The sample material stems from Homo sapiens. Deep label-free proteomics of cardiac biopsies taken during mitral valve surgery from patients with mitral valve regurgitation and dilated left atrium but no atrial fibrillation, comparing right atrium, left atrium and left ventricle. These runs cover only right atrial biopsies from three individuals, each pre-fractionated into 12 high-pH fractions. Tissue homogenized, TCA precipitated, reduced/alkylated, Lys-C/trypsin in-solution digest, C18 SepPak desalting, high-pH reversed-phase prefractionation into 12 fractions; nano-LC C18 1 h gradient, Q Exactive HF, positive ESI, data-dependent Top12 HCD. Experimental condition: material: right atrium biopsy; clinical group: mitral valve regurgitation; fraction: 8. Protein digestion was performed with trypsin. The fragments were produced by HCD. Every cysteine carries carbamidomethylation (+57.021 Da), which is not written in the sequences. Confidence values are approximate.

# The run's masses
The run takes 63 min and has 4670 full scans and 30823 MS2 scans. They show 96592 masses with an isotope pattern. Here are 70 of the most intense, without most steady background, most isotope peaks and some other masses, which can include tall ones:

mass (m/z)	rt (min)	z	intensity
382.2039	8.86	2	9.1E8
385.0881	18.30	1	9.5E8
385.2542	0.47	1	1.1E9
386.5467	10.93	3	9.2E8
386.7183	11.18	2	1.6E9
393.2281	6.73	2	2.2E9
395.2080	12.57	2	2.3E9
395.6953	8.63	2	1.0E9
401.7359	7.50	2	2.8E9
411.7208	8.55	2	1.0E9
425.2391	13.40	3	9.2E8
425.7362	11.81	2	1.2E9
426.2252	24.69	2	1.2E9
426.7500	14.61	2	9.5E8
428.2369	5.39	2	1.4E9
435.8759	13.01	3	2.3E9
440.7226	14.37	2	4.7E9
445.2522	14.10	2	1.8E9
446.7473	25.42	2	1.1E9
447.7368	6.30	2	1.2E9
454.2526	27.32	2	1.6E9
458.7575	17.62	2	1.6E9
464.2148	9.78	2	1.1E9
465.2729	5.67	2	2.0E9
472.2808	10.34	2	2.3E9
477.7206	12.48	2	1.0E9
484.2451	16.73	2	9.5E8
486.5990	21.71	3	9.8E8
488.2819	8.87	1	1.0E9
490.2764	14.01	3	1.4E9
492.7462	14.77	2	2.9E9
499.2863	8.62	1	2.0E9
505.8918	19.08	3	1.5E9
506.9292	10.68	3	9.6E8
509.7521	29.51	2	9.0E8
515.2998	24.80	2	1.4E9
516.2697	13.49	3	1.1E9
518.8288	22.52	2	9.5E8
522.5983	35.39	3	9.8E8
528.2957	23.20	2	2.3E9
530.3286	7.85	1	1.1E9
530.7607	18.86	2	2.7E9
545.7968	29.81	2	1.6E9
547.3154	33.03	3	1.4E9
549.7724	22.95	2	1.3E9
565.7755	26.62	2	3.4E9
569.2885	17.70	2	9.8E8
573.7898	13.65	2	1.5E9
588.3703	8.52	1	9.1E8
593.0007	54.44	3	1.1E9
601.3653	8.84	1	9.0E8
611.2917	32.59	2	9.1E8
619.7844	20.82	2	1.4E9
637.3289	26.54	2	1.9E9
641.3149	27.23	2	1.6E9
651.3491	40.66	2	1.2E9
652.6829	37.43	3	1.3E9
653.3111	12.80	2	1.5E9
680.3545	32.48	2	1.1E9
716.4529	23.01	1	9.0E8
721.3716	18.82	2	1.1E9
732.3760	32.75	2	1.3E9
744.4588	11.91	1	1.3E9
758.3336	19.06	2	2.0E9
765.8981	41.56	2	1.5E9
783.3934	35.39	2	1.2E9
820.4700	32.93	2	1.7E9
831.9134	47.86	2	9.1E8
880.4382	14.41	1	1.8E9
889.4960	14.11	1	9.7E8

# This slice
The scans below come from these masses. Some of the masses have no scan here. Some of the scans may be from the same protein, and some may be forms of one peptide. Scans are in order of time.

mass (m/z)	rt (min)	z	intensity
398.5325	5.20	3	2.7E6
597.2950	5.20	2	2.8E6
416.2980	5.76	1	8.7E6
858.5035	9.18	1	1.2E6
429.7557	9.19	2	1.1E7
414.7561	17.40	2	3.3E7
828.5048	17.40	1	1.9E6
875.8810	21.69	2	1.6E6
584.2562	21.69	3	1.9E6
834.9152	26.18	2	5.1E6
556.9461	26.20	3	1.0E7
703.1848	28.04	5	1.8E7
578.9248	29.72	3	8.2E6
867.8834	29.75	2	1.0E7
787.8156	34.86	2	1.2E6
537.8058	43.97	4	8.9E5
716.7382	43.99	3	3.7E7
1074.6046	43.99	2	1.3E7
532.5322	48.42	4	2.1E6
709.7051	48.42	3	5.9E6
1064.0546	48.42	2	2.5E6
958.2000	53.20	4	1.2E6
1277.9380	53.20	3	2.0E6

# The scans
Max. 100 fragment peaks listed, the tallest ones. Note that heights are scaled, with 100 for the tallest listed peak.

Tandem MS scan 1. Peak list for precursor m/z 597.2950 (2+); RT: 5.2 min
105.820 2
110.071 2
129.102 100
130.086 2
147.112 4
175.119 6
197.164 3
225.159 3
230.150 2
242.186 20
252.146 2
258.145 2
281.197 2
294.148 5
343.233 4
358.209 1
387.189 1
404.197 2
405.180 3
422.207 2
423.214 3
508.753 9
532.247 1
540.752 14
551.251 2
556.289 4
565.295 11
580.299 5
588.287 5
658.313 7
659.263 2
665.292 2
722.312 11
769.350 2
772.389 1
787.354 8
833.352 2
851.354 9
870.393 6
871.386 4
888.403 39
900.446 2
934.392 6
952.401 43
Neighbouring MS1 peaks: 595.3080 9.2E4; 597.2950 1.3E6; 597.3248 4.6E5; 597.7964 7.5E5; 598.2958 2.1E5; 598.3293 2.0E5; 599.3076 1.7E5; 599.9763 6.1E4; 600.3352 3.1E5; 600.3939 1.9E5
Proposed sequence: LKTEGNEQM(+15.99)K (confidence 0.99)
Protein: Small glutamine-rich tetratricopeptide repeat-containing protein alpha (SGTA, O43765)
Matched peaks: 147.112 is y1 +K; 294.148 is y2 +M(+15.99); 422.207 is y3 +Q; 551.251 is y4 +E; 665.292 is y5 +N; 722.312 is y6 +G; 851.354 is y7 +E; 952.401 is y8 +T; 540.752 is y9^2+ +K; 242.186 is b2 +LK; 343.233 is b3 +T; 772.389 is b7; 900.446 is b8 +Q; 129.102 is y1-18; 130.086 is y1-17; 230.150 is y2-64; 358.209 is y3-64; 404.197 is y3-18; 405.180 is y3-17; 658.313 is y6-64; 787.354 is y7-64; 833.352 is y7-18; 888.403 is y8-64; 934.392 is y8-18; 508.753 is y9-64^2+; 225.159 is b2-17; 565.295 is p-64^2+; 588.287 is p-18^2+

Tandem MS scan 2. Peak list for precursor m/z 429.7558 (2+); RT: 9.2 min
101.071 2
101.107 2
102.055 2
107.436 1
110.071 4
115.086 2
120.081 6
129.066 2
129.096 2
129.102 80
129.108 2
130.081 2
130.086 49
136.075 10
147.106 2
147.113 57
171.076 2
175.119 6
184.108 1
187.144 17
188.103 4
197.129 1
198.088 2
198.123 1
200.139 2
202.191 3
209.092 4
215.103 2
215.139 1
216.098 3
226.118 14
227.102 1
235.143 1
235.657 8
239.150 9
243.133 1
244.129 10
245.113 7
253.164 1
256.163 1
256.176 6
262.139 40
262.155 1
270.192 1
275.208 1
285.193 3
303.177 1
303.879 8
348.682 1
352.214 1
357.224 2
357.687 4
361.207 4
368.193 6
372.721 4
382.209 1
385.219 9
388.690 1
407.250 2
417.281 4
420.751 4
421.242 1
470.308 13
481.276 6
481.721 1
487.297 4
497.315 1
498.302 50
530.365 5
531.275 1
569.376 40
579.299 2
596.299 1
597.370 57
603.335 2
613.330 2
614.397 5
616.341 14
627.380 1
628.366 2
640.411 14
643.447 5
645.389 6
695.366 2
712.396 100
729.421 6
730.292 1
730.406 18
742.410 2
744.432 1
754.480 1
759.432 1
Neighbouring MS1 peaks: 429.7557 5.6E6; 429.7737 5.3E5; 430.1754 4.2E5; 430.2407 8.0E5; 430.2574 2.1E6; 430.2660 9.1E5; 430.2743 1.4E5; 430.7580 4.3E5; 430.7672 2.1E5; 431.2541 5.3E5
Proposed sequence: VRELVDK (confidence 0.99)
Protein: Clathrin interactor 1 (CLINT1, Q14677)
Matched peaks: 147.113 is y1 +K; 262.139 is y2 +D; 361.207 is y3 +V; 603.335 is y5 +EL; 759.432 is y6 +R; 256.176 is b2 +VR; 385.219 is b3 +E; 498.302 is b4 +L; 597.370 is b5 +V; 712.396 is b6 +D; 129.102 is y1-18; 130.086 is y1-17; 244.129 is y2-18; 245.113 is y2-17; 742.410 is y6-17; 239.150 is b2-17; 368.193 is b3-17; 481.276 is b4-17; 695.366 is b6-17; 357.224 is a3; 470.308 is a4; 569.376 is a5; 420.751 is p-18^2+; 421.242 is p-17^2+; 215.103 is internal-VD; 215.139 is internal-EL-28; 243.133 is internal-EL; 101.107 is imm K; 102.055 is imm E

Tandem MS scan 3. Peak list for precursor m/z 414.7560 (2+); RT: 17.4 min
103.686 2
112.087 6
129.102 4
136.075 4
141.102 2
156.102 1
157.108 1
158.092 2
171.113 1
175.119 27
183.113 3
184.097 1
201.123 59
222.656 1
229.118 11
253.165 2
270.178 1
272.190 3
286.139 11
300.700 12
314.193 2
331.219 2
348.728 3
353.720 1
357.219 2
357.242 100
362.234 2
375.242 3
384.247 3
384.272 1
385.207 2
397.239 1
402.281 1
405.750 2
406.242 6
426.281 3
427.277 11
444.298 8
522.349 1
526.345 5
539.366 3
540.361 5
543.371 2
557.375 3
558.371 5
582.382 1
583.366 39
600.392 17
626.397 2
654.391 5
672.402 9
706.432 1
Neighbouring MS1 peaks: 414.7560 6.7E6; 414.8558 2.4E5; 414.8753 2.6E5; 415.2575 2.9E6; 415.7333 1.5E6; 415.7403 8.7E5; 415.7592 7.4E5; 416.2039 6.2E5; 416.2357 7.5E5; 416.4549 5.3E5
Proposed sequence: DLGVIRR (confidence 0.99)
Protein: LYR motif-containing protein 4 (LYRM4, Q9HD34)
Matched peaks: 175.119 is y1 +R; 331.219 is y2 +R; 444.298 is y3 +I; 543.371 is y4 +V; 272.190 is y4^2+; 600.392 is y5 +G; 300.700 is y5^2+; 357.242 is y6^2+ +L; 229.118 is b2 +DL; 286.139 is b3 +G; 385.207 is b4 +V; 654.391 is b6 +IR; 157.108 is y1-18; 158.092 is y1-17; 314.193 is y2-17; 427.277 is y3-17; 526.345 is y4-17; 583.366 is y5-17; 348.728 is y6-17^2+; 201.123 is a2; 626.397 is a6; 405.750 is p-18^2+; 406.242 is p-17^2+; 171.113 is internal-LG; 270.178 is internal-LGV; 426.281 is internal-GVIR; 112.087 is imm R-17

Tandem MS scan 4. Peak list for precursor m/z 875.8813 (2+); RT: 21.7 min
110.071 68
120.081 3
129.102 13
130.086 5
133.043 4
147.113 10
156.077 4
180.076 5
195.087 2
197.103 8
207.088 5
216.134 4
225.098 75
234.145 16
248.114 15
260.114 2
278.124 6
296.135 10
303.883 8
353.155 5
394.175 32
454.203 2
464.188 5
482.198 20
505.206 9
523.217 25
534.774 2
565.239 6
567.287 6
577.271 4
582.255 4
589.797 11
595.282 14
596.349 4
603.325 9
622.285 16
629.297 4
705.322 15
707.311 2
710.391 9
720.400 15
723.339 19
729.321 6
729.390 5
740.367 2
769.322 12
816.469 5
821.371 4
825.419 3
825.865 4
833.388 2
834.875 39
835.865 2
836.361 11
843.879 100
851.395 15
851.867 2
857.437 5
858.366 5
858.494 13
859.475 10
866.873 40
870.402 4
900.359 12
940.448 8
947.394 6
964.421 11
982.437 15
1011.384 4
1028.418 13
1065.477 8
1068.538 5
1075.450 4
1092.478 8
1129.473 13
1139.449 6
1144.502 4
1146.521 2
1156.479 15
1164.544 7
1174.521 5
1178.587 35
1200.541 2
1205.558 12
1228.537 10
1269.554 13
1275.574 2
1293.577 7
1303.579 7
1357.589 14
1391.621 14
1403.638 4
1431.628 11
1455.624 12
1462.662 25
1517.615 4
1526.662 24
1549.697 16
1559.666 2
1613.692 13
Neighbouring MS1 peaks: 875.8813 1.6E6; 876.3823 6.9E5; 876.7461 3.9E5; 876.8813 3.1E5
Proposed sequence: HSAGELQQMM(+15.99)VECSK (confidence 0.99)
Protein: Carnitine O-palmitoyltransferase 2, mitochondrial (CPT2, P23786)
Matched peaks: 147.113 is y1 +K; 234.145 is y2 +S; 394.175 is y3 +C; 523.217 is y4 +E; 622.285 is y5 +V; 769.322 is y6 +M(+15.99); 900.359 is y7 +M; 1028.418 is y8 +Q; 1156.479 is y9 +Q; 1269.554 is y10 +L; 1455.624 is y12 +GE; 1526.662 is y13 +A; 1613.692 is y14 +S; 225.098 is b2 +HS; 296.135 is b3 +A; 353.155 is b4 +G; 482.198 is b5 +E; 595.282 is b6 +L; 723.339 is b7 +Q; 851.395 is b8 +Q; 982.437 is b9 +M; 1129.473 is b10 +M(+15.99); 565.239 is b10^2+; 1228.537 is b11 +V; 1357.589 is b12 +E; 1517.615 is b13 +C; 129.102 is y1-18; 130.086 is y1-17; 216.134 is y2-18; 505.206 is y4-18; 705.322 is y6-64; 836.361 is y7-64; 1011.384 is y8-17; 1092.478 is y9-64; 1139.449 is y9-17; 1205.558 is y10-64; 1391.621 is y12-64; 1462.662 is y13-64; 1549.697 is y14-64; 207.088 is b2-18; 278.124 is b3-18; 464.188 is b5-18; 577.271 is b6-18; 833.388 is b8-18; 964.421 is b9-18; 1065.477 is b10-64; 1164.544 is b11-64; 1293.577 is b12-64; 197.103 is a2; 454.203 is a5; 567.287 is a6; 1200.541 is a11; 843.879 is p-64^2+; 866.873 is p-18^2+; 110.071 is imm H; 133.043 is imm C(cam)

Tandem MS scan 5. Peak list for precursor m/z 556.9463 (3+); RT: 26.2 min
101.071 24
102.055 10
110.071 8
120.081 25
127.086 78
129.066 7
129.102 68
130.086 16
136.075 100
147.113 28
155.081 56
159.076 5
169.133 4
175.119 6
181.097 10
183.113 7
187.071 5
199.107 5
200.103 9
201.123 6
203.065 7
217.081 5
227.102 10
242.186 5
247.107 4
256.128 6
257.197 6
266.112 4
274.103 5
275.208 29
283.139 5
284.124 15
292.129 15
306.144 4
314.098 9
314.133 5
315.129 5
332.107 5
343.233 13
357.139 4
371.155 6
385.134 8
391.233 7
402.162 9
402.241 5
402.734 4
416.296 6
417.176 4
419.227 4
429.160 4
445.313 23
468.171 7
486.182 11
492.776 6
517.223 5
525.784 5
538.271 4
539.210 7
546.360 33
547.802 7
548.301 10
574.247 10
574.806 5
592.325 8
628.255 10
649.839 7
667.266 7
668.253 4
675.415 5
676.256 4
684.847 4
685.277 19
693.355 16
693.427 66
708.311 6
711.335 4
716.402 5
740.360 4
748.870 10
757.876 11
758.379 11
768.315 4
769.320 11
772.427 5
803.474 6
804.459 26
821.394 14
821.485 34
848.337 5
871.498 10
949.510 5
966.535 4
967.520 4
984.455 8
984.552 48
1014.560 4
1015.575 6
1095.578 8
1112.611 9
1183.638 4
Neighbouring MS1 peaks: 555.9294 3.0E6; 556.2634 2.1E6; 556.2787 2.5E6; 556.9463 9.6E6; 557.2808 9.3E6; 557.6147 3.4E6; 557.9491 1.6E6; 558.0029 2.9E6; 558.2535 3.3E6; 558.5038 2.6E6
Proposed sequence: GPESDAQYQFTGIKK (confidence 0.99)
Protein: ATP synthase F(0) complex subunit k, mitochondrial (ATP5MK, Q96IX5)
Matched peaks: 147.113 is y1 +K; 275.208 is y2 +K; 445.313 is y4 +GI; 546.360 is y5 +T; 693.427 is y6 +F; 821.485 is y7 +Q; 984.552 is y8 +Y; 492.776 is y8^2+; 1112.611 is y9 +Q; 1183.638 is y10 +A; 592.325 is y10^2+; 649.839 is y11^2+ +D; 693.355 is y12^2+ +S; 757.876 is y13^2+ +E; 155.081 is b2 +GP; 284.124 is b3 +E; 371.155 is b4 +S; 486.182 is b5 +D; 685.277 is b7 +AQ; 848.337 is b8 +Y; 129.102 is y1-18; 130.086 is y1-17; 257.197 is y2-18; 675.415 is y6-18; 803.474 is y7-18; 804.459 is y7-17; 402.241 is y7-18^2+; 402.734 is y7-17^2+; 966.535 is y8-18; 967.520 is y8-17; 1095.578 is y9-17; 547.802 is y9-18^2+; 684.847 is y12-17^2+; 748.870 is y13-18^2+; 266.112 is b3-18; 468.171 is b5-18; 539.210 is b6-18; 667.266 is b7-18; 668.253 is b7-17; 127.086 is a2; 256.128 is a3; 159.076 is internal-TG; 187.071 is internal-DA; 199.107 is internal-PE-28; 200.103 is internal-AQ; 203.065 is internal-SD; 217.081 is internal-ES; 227.102 is internal-PE; 242.186 is internal-IK; 274.103 is internal-SDA; 292.129 is internal-QY; 306.144 is internal-FTG; 314.098 is internal-ESD-18; 314.133 is internal-PES; 315.129 is internal-DAQ; 332.107 is internal-ESD; 402.162 is internal-SDAQ; 419.227 is internal-FTGI; 429.160 is internal-PESD; 628.255 is internal-PESDAQ; 101.071 is imm Q; 102.055 is imm E; 120.081 is imm F; 136.075 is imm Y; 758.379 is y13^2+ isotope

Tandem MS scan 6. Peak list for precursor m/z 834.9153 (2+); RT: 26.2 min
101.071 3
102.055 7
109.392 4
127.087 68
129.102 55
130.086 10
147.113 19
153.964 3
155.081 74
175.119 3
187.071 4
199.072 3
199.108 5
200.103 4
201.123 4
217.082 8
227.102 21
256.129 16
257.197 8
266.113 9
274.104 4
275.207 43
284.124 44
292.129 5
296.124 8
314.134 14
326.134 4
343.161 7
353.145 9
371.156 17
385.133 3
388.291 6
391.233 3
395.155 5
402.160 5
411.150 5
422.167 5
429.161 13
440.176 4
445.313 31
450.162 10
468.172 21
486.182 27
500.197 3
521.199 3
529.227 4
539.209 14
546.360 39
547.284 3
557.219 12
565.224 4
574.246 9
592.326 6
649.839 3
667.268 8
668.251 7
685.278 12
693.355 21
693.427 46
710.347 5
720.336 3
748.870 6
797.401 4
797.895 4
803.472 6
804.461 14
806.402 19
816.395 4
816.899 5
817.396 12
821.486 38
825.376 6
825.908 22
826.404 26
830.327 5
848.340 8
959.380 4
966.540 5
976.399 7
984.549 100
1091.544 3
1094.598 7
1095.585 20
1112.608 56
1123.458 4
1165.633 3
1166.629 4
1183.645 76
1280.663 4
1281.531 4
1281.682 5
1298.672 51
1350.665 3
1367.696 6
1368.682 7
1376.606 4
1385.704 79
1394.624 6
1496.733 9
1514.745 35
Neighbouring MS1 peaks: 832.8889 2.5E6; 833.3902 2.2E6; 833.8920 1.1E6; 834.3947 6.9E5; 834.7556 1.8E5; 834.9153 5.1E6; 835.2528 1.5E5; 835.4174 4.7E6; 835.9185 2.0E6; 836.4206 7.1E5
Same neutral mass as scan 5, in a different charge state and at about the same time. Shared peaks include that scan's y6, y7, y8, y9, y10, y10^2+, y11^2+ and y12^2+.
Proposed sequence: GPESDAQYQFTGIKK (confidence 0.99)
Protein: ATP synthase F(0) complex subunit k, mitochondrial (ATP5MK, Q96IX5)
Matched peaks: 147.113 is y1 +K; 275.207 is y2 +K; 388.291 is y3 +I; 445.313 is y4 +G; 546.360 is y5 +T; 693.427 is y6 +F; 821.486 is y7 +Q; 984.549 is y8 +Y; 1112.608 is y9 +Q; 1183.645 is y10 +A; 592.326 is y10^2+; 1298.672 is y11 +D; 649.839 is y11^2+; 1385.704 is y12 +S; 693.355 is y12^2+; 1514.745 is y13 +E; 806.402 is y14^2+ +P; 155.081 is b2 +GP; 284.124 is b3 +E; 371.156 is b4 +S; 486.182 is b5 +D; 557.219 is b6 +A; 685.278 is b7 +Q; 848.340 is b8 +Y; 976.399 is b9 +Q; 1123.458 is b10 +F; 1281.531 is b12 +TG; 1394.624 is b13 +I; 129.102 is y1-18; 130.086 is y1-17; 257.197 is y2-18; 803.472 is y7-18; 804.461 is y7-17; 966.540 is y8-18; 1094.598 is y9-18; 1095.585 is y9-17; 1165.633 is y10-18; 1166.629 is y10-17; 1280.663 is y11-18; 1367.696 is y12-18; 1368.682 is y12-17; 1496.733 is y13-18; 748.870 is y13-18^2+; 797.401 is y14-18^2+; 797.895 is y14-17^2+; 266.113 is b3-18; 353.145 is b4-18; 468.172 is b5-18; 539.209 is b6-18; 667.268 is b7-18; 668.251 is b7-17; 830.327 is b8-18; 959.380 is b9-17; 1376.606 is b13-18; 127.087 is a2; 256.129 is a3; 343.161 is a4; 529.227 is a6; 825.908 is p-18^2+; 826.404 is p-17^2+; 187.071 is internal-DA; 199.072 is internal-ES-18; 199.108 is internal-PE-28; 200.103 is internal-AQ; 217.082 is internal-ES; 227.102 is internal-PE; 274.104 is internal-SDA; 292.129 is internal-QY; 296.124 is internal-PES-18; 314.134 is internal-PES; 402.160 is internal-SDAQ; 429.161 is internal-PESD; 500.197 is internal-PESDA; 101.071 is imm Q; 102.055 is imm E

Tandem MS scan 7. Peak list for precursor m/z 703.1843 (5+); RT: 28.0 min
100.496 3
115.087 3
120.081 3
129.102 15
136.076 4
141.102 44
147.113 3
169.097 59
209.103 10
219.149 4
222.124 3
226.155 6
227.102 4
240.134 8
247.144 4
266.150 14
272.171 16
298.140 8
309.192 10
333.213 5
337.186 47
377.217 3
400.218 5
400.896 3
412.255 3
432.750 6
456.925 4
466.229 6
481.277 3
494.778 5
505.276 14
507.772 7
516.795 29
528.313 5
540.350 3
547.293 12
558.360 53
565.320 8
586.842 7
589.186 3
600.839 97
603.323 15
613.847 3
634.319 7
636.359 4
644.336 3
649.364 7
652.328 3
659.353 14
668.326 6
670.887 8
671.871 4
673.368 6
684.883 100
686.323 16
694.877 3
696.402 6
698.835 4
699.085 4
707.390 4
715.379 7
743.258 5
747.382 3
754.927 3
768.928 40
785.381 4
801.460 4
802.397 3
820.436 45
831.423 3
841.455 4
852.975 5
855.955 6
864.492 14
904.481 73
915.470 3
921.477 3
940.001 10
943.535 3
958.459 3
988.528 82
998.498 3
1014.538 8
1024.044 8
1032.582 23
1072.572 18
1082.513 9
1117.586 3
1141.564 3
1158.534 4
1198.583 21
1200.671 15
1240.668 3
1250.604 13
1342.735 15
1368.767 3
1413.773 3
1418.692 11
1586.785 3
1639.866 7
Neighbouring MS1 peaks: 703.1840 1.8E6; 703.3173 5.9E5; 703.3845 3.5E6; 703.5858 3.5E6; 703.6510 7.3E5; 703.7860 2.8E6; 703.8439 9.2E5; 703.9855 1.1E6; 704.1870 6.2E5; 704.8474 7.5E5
Proposed sequence: unknown

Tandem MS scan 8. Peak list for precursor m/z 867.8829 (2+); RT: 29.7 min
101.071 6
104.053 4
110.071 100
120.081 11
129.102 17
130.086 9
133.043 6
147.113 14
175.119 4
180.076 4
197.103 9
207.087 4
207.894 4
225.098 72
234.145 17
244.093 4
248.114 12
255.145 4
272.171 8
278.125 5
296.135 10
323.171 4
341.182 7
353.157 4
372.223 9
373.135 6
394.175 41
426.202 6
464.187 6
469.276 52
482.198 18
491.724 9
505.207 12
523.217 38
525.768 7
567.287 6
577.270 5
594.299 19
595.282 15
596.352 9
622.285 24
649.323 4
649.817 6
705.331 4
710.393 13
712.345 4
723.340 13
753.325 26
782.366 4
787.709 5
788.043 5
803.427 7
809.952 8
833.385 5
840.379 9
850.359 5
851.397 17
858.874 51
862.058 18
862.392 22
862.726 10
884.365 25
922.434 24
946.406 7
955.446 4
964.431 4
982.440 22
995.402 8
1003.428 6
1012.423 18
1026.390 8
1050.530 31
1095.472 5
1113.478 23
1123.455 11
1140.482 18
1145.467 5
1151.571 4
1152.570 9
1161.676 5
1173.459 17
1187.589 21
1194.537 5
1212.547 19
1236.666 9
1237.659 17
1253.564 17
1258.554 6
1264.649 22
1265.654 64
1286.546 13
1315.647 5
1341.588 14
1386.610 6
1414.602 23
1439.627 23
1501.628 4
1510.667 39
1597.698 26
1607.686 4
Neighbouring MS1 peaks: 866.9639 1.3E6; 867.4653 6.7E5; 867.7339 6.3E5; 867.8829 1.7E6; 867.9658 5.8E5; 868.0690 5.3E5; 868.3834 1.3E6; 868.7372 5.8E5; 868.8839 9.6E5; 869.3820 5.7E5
Relative to scan 4, this peptide measures about 16.00 Da lighter. The peaks in common include scan 4's b7, b8, b9, y1, y2, y3, y4 and y5. Shifted by that mass: that scan's b10 to 1113.478, b11 to 1212.547, b12 to 1341.588, b13 to 1501.628, y6 to 753.325.
Proposed sequence: HSAGELQQMMVECSK (confidence 0.99)
Protein: Carnitine O-palmitoyltransferase 2, mitochondrial (CPT2, P23786)
Matched peaks: 147.113 is y1 +K; 234.145 is y2 +S; 394.175 is y3 +C; 523.217 is y4 +E; 622.285 is y5 +V; 753.325 is y6 +M; 884.365 is y7 +M; 1012.423 is y8 +Q; 1140.482 is y9 +Q; 1253.564 is y10 +L; 1439.627 is y12 +GE; 1510.667 is y13 +A; 1597.698 is y14 +S; 225.098 is b2 +HS; 296.135 is b3 +A; 353.157 is b4 +G; 482.198 is b5 +E; 595.282 is b6 +L; 723.340 is b7 +Q; 851.397 is b8 +Q; 426.202 is b8^2+; 982.440 is b9 +M; 491.724 is b9^2+; 1113.478 is b10 +M; 1212.547 is b11 +V; 1341.588 is b12 +E; 1501.628 is b13 +C; 129.102 is y1-18; 130.086 is y1-17; 505.207 is y4-18; 995.402 is y8-17; 1123.455 is y9-17; 207.087 is b2-18; 278.125 is b3-18; 464.187 is b5-18; 577.270 is b6-18; 705.331 is b7-18; 833.385 is b8-18; 964.431 is b9-18; 1095.472 is b10-18; 1194.537 is b11-18; 197.103 is a2; 567.287 is a6; 858.874 is p-18^2+; 101.071 is imm Q; 104.053 is imm M; 110.071 is imm H; 133.043 is imm C(cam)
Looks chimeric with: DQELSPREPVLPPQK [z=2] - 244.093 is b2; 372.223 is y3; 373.135 is b3; 469.276 is y4; 955.446 is b8; 1151.571 is b10; 1264.649 is b11

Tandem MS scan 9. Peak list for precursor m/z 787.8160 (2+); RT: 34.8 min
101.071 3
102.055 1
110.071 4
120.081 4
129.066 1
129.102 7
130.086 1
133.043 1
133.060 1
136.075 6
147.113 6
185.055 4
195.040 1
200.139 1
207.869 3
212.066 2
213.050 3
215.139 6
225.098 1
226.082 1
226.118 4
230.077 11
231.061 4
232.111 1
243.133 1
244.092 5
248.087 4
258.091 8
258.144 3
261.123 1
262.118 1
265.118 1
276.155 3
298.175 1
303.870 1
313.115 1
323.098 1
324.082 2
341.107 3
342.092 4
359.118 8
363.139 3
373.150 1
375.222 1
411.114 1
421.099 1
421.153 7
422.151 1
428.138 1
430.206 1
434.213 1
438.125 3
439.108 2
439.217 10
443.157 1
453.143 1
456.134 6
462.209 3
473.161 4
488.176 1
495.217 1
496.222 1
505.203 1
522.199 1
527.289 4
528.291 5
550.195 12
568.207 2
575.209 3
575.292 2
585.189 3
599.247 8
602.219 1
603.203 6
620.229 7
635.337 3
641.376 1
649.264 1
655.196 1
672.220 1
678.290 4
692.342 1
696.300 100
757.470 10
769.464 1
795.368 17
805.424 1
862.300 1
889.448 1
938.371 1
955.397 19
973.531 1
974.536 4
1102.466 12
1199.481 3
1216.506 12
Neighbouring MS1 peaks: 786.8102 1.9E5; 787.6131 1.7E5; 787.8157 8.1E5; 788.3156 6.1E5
Proposed sequence: DNQ(+0.98)NFCVPCYEK (confidence 0.80); DN(+0.98)QNFCVPCYEK (confidence 0.15)
Protein: Four and a half LIM domains protein 2 (FHL2, Q14192)
Matched peaks for the first candidate: 147.113 is y1 +K; 276.155 is y2 +E; 439.217 is y3 +Y; 599.247 is y4 +C; 696.300 is y5 +P; 795.368 is y6 +V; 955.397 is y7 +C; 1102.466 is y8 +F; 1216.506 is y9 +N; 230.077 is b2 +DN; 359.118 is b3 +Q(+0.98); 473.161 is b4 +N; 620.229 is b5 +F; 129.102 is y1-18; 130.086 is y1-17; 258.144 is y2-18; 678.290 is y5-18; 938.371 is y7-17; 1199.481 is y9-17; 212.066 is b2-18; 213.050 is b2-17; 341.107 is b3-18; 342.092 is b3-17; 456.134 is b4-17; 602.219 is b5-18; 603.203 is b5-17; 862.300 is b7-17; 244.092 is internal-NQ(+0.98); 258.091 is internal-PC; 262.118 is internal-NF; 421.153 is internal-PCY; 422.151 is internal-NFC; 453.143 is internal-CYE; 505.203 is internal-NQ(+0.98)NF; 550.195 is internal-PCYE; 102.055 is imm E; 120.081 is imm F; 133.043 is imm C(cam); 136.075 is imm Y

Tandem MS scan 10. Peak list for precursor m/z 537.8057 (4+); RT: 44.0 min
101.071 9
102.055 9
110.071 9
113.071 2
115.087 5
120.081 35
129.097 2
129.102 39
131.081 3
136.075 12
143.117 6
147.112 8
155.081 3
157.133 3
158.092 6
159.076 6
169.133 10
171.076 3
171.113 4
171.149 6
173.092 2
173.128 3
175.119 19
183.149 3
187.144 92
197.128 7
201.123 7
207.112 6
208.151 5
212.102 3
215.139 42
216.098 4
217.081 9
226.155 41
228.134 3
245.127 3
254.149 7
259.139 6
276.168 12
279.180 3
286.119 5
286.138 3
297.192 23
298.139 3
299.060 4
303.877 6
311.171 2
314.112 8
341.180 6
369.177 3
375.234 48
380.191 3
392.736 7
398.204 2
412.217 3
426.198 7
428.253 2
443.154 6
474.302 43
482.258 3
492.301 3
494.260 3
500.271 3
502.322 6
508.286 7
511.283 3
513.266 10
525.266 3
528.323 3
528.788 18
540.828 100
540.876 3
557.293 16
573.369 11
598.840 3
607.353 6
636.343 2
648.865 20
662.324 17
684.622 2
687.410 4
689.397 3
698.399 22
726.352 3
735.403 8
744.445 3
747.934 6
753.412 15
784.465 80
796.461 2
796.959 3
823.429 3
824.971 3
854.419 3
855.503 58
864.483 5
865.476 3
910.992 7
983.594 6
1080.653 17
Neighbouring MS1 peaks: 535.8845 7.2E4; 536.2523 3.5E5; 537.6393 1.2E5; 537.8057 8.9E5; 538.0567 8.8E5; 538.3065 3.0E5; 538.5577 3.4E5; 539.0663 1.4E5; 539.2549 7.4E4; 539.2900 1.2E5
Proposed sequence: TLLGDGPVVTDPKAPNVVVTR (confidence 0.99)
Protein: Rho GDP-dissociation inhibitor 2 (ARHGDIB, P52566)
Matched peaks: 175.119 is y1 +R; 276.168 is y2 +T; 375.234 is y3 +V; 474.302 is y4 +V; 573.369 is y5 +V; 687.410 is y6 +N; 784.465 is y7 +P; 392.736 is y7^2+; 855.503 is y8 +A; 428.253 is y8^2+; 983.594 is y9 +K; 492.301 is y9^2+; 1080.653 is y10 +P; 540.828 is y10^2+; 648.865 is y12^2+ +TD; 698.399 is y13^2+ +V; 747.934 is y14^2+ +V; 796.461 is y15^2+ +P; 824.971 is y16^2+ +G; 910.992 is y18^2+ +GD; 215.139 is b2 +TL; 500.271 is b5 +LGD; 557.293 is b6 +G; 753.412 is b8 +PV; 158.092 is y1-17; 259.139 is y2-17; 689.397 is y13-18^2+; 197.128 is b2-18; 482.258 is b5-18; 735.403 is b8-18; 187.144 is a2; 143.117 is internal-LG-28; 155.081 is internal-GP; 171.113 is internal-LG; 173.128 is internal-VT-28; 201.123 is internal-VT; 212.102 is internal-PN; 217.081 is internal-TD; 226.155 is internal-PK; 254.149 is internal-GPV; 286.138 is internal-LGD; 297.192 is internal-PKA; 311.171 is internal-PNV; 341.180 is internal-DPK; 369.177 is internal-DGPV; 412.217 is internal-DPKA; 508.286 is internal-PKAPN; 607.353 is internal-PKAPNV; 796.959 is y15^2+ isotope

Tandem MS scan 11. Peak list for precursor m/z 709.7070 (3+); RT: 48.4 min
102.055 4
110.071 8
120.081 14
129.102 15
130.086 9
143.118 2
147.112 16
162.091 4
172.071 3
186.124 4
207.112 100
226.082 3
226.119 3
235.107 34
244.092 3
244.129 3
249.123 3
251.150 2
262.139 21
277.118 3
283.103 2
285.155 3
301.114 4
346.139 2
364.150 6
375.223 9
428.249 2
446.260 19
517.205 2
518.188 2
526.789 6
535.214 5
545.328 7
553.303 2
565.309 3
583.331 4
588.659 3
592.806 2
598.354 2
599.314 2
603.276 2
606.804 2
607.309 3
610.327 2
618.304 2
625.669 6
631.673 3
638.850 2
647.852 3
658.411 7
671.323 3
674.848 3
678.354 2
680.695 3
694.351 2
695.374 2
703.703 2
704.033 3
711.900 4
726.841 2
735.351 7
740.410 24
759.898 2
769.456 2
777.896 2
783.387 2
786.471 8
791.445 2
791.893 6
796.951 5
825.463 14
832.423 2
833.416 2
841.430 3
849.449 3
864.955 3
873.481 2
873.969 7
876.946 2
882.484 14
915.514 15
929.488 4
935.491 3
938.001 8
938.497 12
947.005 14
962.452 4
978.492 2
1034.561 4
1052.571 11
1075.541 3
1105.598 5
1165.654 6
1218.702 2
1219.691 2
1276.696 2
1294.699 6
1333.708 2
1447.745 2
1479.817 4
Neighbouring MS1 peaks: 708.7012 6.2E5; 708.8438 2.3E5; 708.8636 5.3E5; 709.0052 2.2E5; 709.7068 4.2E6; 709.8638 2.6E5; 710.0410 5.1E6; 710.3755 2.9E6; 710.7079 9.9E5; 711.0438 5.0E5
Proposed sequence: SFENGIGKELHEQLVALDK (confidence 0.99)
Protein: Carnitine O-palmitoyltransferase 2, mitochondrial (CPT2, P23786)
Matched peaks: 147.112 is y1 +K; 262.139 is y2 +D; 375.223 is y3 +L; 446.260 is y4 +A; 545.328 is y5 +V; 658.411 is y6 +L; 786.471 is y7 +Q; 915.514 is y8 +E; 1052.571 is y9 +H; 526.789 is y9^2+; 1165.654 is y10 +L; 583.331 is y10^2+; 1294.699 is y11 +E; 647.852 is y11^2+; 711.900 is y12^2+ +K; 1479.817 is y13 +G; 740.410 is y13^2+; 796.951 is y14^2+ +I; 825.463 is y15^2+ +G; 882.484 is y16^2+ +N; 588.659 is y16^3+; 947.005 is y17^2+ +E; 631.673 is y17^3+; 680.695 is y18^3+ +F; 235.107 is b2 +SF; 364.150 is b3 +E; 535.214 is b5 +NG; 833.416 is b8 +IGK; 962.452 is b9 +E; 1075.541 is b10 +L; 606.804 is b11^2+ +H; 671.323 is b12^2+ +E; 735.351 is b13^2+ +Q; 791.893 is b14^2+ +L; 841.430 is b15^2+ +V; 876.946 is b16^2+ +A; 129.102 is y1-18; 130.086 is y1-17; 244.129 is y2-18; 428.249 is y4-18; 1034.561 is y9-18; 1276.696 is y11-18; 638.850 is y11-18^2+; 873.481 is y16-18^2+; 873.969 is y16-17^2+; 938.001 is y17-18^2+; 938.497 is y17-17^2+; 346.139 is b3-18; 517.205 is b5-18; 518.188 is b5-17; 726.841 is b13-17^2+; 783.387 is b14-17^2+; 832.423 is b15-18^2+; 207.112 is a2; 703.703 is p-18^3+; 704.033 is p-17^3+; 172.071 is internal-NG; 186.124 is internal-GK; 226.082 is internal-EN-18; 244.092 is internal-EN; 249.123 is internal-FE-28; 251.150 is internal-LH; 277.118 is internal-FE; 283.103 is internal-ENG-18; 285.155 is internal-NGI; 301.114 is internal-ENG; 102.055 is imm E; 110.071 is imm H; 120.081 is imm F; 607.309 is b11^2+ isotope

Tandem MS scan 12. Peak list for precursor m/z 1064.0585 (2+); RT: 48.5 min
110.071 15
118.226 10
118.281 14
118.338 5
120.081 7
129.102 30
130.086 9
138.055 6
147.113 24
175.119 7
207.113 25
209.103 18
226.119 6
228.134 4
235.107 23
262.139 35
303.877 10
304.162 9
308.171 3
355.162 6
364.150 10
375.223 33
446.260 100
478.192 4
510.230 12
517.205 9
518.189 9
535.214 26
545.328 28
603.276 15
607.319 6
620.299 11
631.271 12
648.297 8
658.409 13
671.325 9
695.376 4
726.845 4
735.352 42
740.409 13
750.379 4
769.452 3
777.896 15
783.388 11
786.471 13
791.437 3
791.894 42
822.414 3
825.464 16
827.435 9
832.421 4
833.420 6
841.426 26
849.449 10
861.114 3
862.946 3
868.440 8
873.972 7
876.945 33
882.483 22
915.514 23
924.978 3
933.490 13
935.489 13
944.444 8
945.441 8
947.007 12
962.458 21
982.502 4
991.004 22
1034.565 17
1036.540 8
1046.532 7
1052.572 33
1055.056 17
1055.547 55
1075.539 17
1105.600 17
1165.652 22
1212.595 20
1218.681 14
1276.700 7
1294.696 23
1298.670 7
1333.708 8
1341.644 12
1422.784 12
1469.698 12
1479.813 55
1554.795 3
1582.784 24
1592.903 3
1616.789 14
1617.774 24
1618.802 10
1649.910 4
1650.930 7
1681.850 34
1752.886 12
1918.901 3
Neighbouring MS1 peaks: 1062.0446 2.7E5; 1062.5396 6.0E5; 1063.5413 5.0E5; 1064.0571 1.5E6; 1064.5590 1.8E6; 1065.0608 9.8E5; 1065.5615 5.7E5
The same neutral mass as scan 11, in a different charge state and at about the same time. The peaks in common include scan 11's y9, y10, y11, y13, y13^2+, y15^2+, y16^2+ and y17^2+.
Proposed sequence: SFENGIGKELHEQLVALDK (confidence 0.99)
Protein: Carnitine O-palmitoyltransferase 2, mitochondrial (CPT2, P23786)
Matched peaks: 147.113 is y1 +K; 262.139 is y2 +D; 375.223 is y3 +L; 446.260 is y4 +A; 545.328 is y5 +V; 658.409 is y6 +L; 786.471 is y7 +Q; 915.514 is y8 +E; 1052.572 is y9 +H; 1165.652 is y10 +L; 1294.696 is y11 +E; 1422.784 is y12 +K; 1479.813 is y13 +G; 740.409 is y13^2+; 1592.903 is y14 +I; 1649.910 is y15 +G; 825.464 is y15^2+; 882.483 is y16^2+ +N; 947.007 is y17^2+ +E; 235.107 is b2 +SF; 364.150 is b3 +E; 478.192 is b4 +N; 535.214 is b5 +G; 648.297 is b6 +I; 833.420 is b8 +GK; 962.458 is b9 +E; 1075.539 is b10 +L; 1212.595 is b11 +H; 1341.644 is b12 +E; 671.325 is b12^2+; 1469.698 is b13 +Q; 735.352 is b13^2+; 1582.784 is b14 +L; 791.894 is b14^2+; 1681.850 is b15 +V; 841.426 is b15^2+; 1752.886 is b16 +A; 876.945 is b16^2+; 933.490 is b17^2+ +L; 991.004 is b18^2+ +D; 129.102 is y1-18; 130.086 is y1-17; 1034.565 is y9-18; 873.972 is y16-17^2+; 517.205 is b5-18; 518.189 is b5-17; 631.271 is b6-17; 944.444 is b9-18; 726.845 is b13-17^2+; 783.388 is b14-17^2+; 832.421 is b15-18^2+; 868.440 is b16-17^2+; 924.978 is b17-17^2+; 207.113 is a2; 620.299 is a6; 1554.795 is a14; 1055.056 is p-18^2+; 1055.547 is p-17^2+; 228.134 is internal-GIG; 110.071 is imm H; 120.081 is imm F; 945.441 is b9-18 isotope

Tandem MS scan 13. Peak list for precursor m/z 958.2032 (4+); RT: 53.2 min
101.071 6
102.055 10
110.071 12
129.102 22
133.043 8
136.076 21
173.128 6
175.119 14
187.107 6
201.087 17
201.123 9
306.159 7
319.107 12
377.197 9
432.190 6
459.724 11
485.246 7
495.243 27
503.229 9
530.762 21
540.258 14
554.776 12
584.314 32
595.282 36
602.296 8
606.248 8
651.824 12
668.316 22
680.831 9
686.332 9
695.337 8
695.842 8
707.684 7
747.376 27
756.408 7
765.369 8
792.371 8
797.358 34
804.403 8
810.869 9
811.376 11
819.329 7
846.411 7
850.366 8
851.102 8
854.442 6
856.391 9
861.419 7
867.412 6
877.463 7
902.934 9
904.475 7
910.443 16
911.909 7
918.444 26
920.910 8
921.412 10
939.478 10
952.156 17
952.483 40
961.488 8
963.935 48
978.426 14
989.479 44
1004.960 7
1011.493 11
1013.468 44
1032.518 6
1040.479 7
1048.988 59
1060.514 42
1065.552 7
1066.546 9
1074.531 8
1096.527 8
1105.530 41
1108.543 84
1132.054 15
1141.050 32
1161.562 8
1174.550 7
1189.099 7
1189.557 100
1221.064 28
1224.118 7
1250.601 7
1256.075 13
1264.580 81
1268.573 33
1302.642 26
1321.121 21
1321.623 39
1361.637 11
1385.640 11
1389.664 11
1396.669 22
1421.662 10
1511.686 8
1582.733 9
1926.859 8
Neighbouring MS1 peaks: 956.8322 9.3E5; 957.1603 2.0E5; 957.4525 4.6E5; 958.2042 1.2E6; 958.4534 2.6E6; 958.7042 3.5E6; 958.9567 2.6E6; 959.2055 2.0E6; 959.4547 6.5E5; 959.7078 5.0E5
Proposed sequence: DNRVVYGGGAAEISCALAVSQEADKCPTLEQYAMR (confidence 0.99)
Protein: T-complex protein 1 subunit epsilon (CCT5, P48643)
Matched peaks: 175.119 is y1 +R; 306.159 is y2 +M; 377.197 is y3 +A; 540.258 is y4 +Y; 668.316 is y5 +Q; 797.358 is y6 +E; 910.443 is y7 +L; 1011.493 is y8 +T; 1108.543 is y9 +P; 554.776 is y9^2+; 1268.573 is y10 +C; 1396.669 is y11 +K; 1511.686 is y12 +D; 1582.733 is y13 +A; 856.391 is y14^2+ +E; 1926.859 is y16 +SQ; 963.935 is y16^2+; 1013.468 is y17^2+ +V; 1048.988 is y18^2+ +A; 1105.530 is y19^2+ +L; 1141.050 is y20^2+ +A; 1221.064 is y21^2+ +C; 1264.580 is y22^2+ +S; 1321.121 is y23^2+ +I; 1385.640 is y24^2+ +E; 485.246 is b4; 584.314 is b5 +V; 747.376 is b6 +Y; 804.403 is b7 +G; 861.419 is b8 +G; 918.444 is b9 +G; 459.724 is b9^2+; 989.479 is b10 +A; 495.243 is b10^2+; 1060.514 is b11 +A; 530.762 is b11^2+; 1189.557 is b12 +E; 595.282 is b12^2+; 1302.642 is b13 +I; 651.824 is b13^2+; 1389.664 is b14 +S; 695.337 is b14^2+; 810.869 is b16^2+ +CA; 867.412 is b17^2+ +L; 902.934 is b18^2+ +A; 1361.637 is b26^2+; 911.909 is y15-17^2+; 1004.960 is y17-17^2+; 1040.479 is y18-17^2+; 1096.527 is y19-18^2+; 1256.075 is y22-17^2+; 686.332 is b14-18^2+; 961.488 is a10; 1032.518 is a11; 1161.562 is a12; 173.128 is internal-IS-28; 187.107 is internal-VS; 201.087 is internal-AE; 201.123 is internal-IS; 319.107 is internal-SCA; 432.190 is internal-ISCA; 101.071 is imm Q; 102.055 is imm E; 133.043 is imm C(cam); 136.076 is imm Y; 695.842 is b14^2+ isotope; 811.376 is b16^2+ isotope; 1321.623 is y23^2+ isotope

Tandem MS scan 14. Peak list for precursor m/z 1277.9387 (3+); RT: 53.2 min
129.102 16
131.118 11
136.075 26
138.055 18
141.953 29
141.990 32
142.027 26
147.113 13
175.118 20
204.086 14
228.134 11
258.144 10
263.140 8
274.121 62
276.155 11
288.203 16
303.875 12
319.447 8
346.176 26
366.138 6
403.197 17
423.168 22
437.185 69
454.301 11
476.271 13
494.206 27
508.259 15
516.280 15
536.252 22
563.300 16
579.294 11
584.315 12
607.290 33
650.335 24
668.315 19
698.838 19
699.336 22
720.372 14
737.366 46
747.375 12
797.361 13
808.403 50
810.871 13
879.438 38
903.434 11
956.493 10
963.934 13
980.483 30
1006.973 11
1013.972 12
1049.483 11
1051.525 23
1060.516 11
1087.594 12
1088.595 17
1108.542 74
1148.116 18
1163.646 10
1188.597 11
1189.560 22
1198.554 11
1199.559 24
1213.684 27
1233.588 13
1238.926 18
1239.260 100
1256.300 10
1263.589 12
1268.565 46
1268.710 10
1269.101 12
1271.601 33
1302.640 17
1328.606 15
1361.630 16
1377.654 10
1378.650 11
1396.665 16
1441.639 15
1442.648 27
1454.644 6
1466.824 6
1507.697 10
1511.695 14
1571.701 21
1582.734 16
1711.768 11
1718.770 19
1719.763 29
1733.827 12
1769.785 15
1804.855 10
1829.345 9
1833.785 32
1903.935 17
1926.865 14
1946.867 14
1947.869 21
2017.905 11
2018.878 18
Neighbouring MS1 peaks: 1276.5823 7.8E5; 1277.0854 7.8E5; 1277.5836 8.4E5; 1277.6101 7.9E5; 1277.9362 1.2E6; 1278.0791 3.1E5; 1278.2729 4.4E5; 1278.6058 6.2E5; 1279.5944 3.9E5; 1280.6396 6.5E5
Proposed sequence: DNRVVYGGGAAEISCALAVSQEADKCPTLEQYAMR as its M+2 isotope (confidence 0.99)
Protein: T-complex protein 1 subunit epsilon (CCT5, P48643)
Matched peaks: 175.118 is y1 +R; 668.315 is y5; 797.361 is y6 +E; 1108.542 is y9 +PTL; 1268.565 is y10 +C; 1396.665 is y11 +K; 698.838 is y11^2+; 1511.695 is y12 +D; 1582.734 is y13 +A; 1711.768 is y14 +E; 1926.865 is y16 +SQ; 963.934 is y16^2+; 1238.926 is y34^3+; 584.315 is b5; 747.375 is b6 +Y; 1060.516 is b11; 1189.560 is b12 +E; 1302.640 is b13 +I; 810.871 is b16^2+ +SCA; 1733.827 is b17 +L; 1804.855 is b18 +A; 1903.935 is b19 +V; 1361.630 is b26^2+; 1378.650 is y11-18; 1718.770 is b32-17^2+; 1271.601 is p-17^3+; 258.144 is internal-AVS; 494.206 is internal-QYAM; 136.075 is imm Y; 699.336 is y11^2+ isotope; 1239.260 is y34^3+ isotope

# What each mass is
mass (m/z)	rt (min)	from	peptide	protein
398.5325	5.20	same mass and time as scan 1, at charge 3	LKTEGNEQM(+15.99)K	SGTA
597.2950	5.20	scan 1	LKTEGNEQM(+15.99)K	SGTA
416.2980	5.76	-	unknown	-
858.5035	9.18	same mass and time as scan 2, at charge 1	VRELVDK	CLINT1
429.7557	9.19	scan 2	VRELVDK	CLINT1
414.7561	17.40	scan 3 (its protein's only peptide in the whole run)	DLGVIRR	LYRM4 (rests on one peptide)
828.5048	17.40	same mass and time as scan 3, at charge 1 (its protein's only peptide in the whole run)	DLGVIRR	LYRM4 (rests on one peptide)
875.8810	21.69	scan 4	HSAGELQQMM(+15.99)VECSK	CPT2
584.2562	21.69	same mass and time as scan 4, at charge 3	HSAGELQQMM(+15.99)VECSK	CPT2
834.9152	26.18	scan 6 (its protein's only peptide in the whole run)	GPESDAQYQFTGIKK	ATP5MK (rests on one peptide)
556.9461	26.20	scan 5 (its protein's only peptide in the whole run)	GPESDAQYQFTGIKK	ATP5MK (rests on one peptide)
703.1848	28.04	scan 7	unknown	-
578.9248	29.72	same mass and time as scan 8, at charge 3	HSAGELQQMMVECSK	CPT2
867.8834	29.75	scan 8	HSAGELQQMMVECSK	CPT2
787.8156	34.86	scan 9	DNQ(+0.98)NFCVPCYEK (site uncertain)	FHL2
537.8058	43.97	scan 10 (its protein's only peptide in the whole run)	TLLGDGPVVTDPKAPNVVVTR	ARHGDIB (rests on one peptide)
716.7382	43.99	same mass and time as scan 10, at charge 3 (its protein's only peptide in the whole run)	TLLGDGPVVTDPKAPNVVVTR	ARHGDIB (rests on one peptide)
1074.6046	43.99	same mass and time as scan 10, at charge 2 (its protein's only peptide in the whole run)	TLLGDGPVVTDPKAPNVVVTR	ARHGDIB (rests on one peptide)
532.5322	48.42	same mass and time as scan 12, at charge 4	SFENGIGKELHEQLVALDK	CPT2
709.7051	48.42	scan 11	SFENGIGKELHEQLVALDK	CPT2
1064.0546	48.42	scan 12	SFENGIGKELHEQLVALDK	CPT2
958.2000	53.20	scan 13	DNRVVYGGGAAEISCALAVSQEADKCPTLEQYAMR	CCT5
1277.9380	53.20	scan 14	DNRVVYGGGAAEISCALAVSQEADKCPTLEQYAMR as its M+2 isotope	CCT5

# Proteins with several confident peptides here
- Scans 4, 8, 11 and 12: 2 peptides of Carnitine O-palmitoyltransferase 2, mitochondrial (CPT2, P23786). These scans cover residues 86-104 and 523-537 of its 658 residues.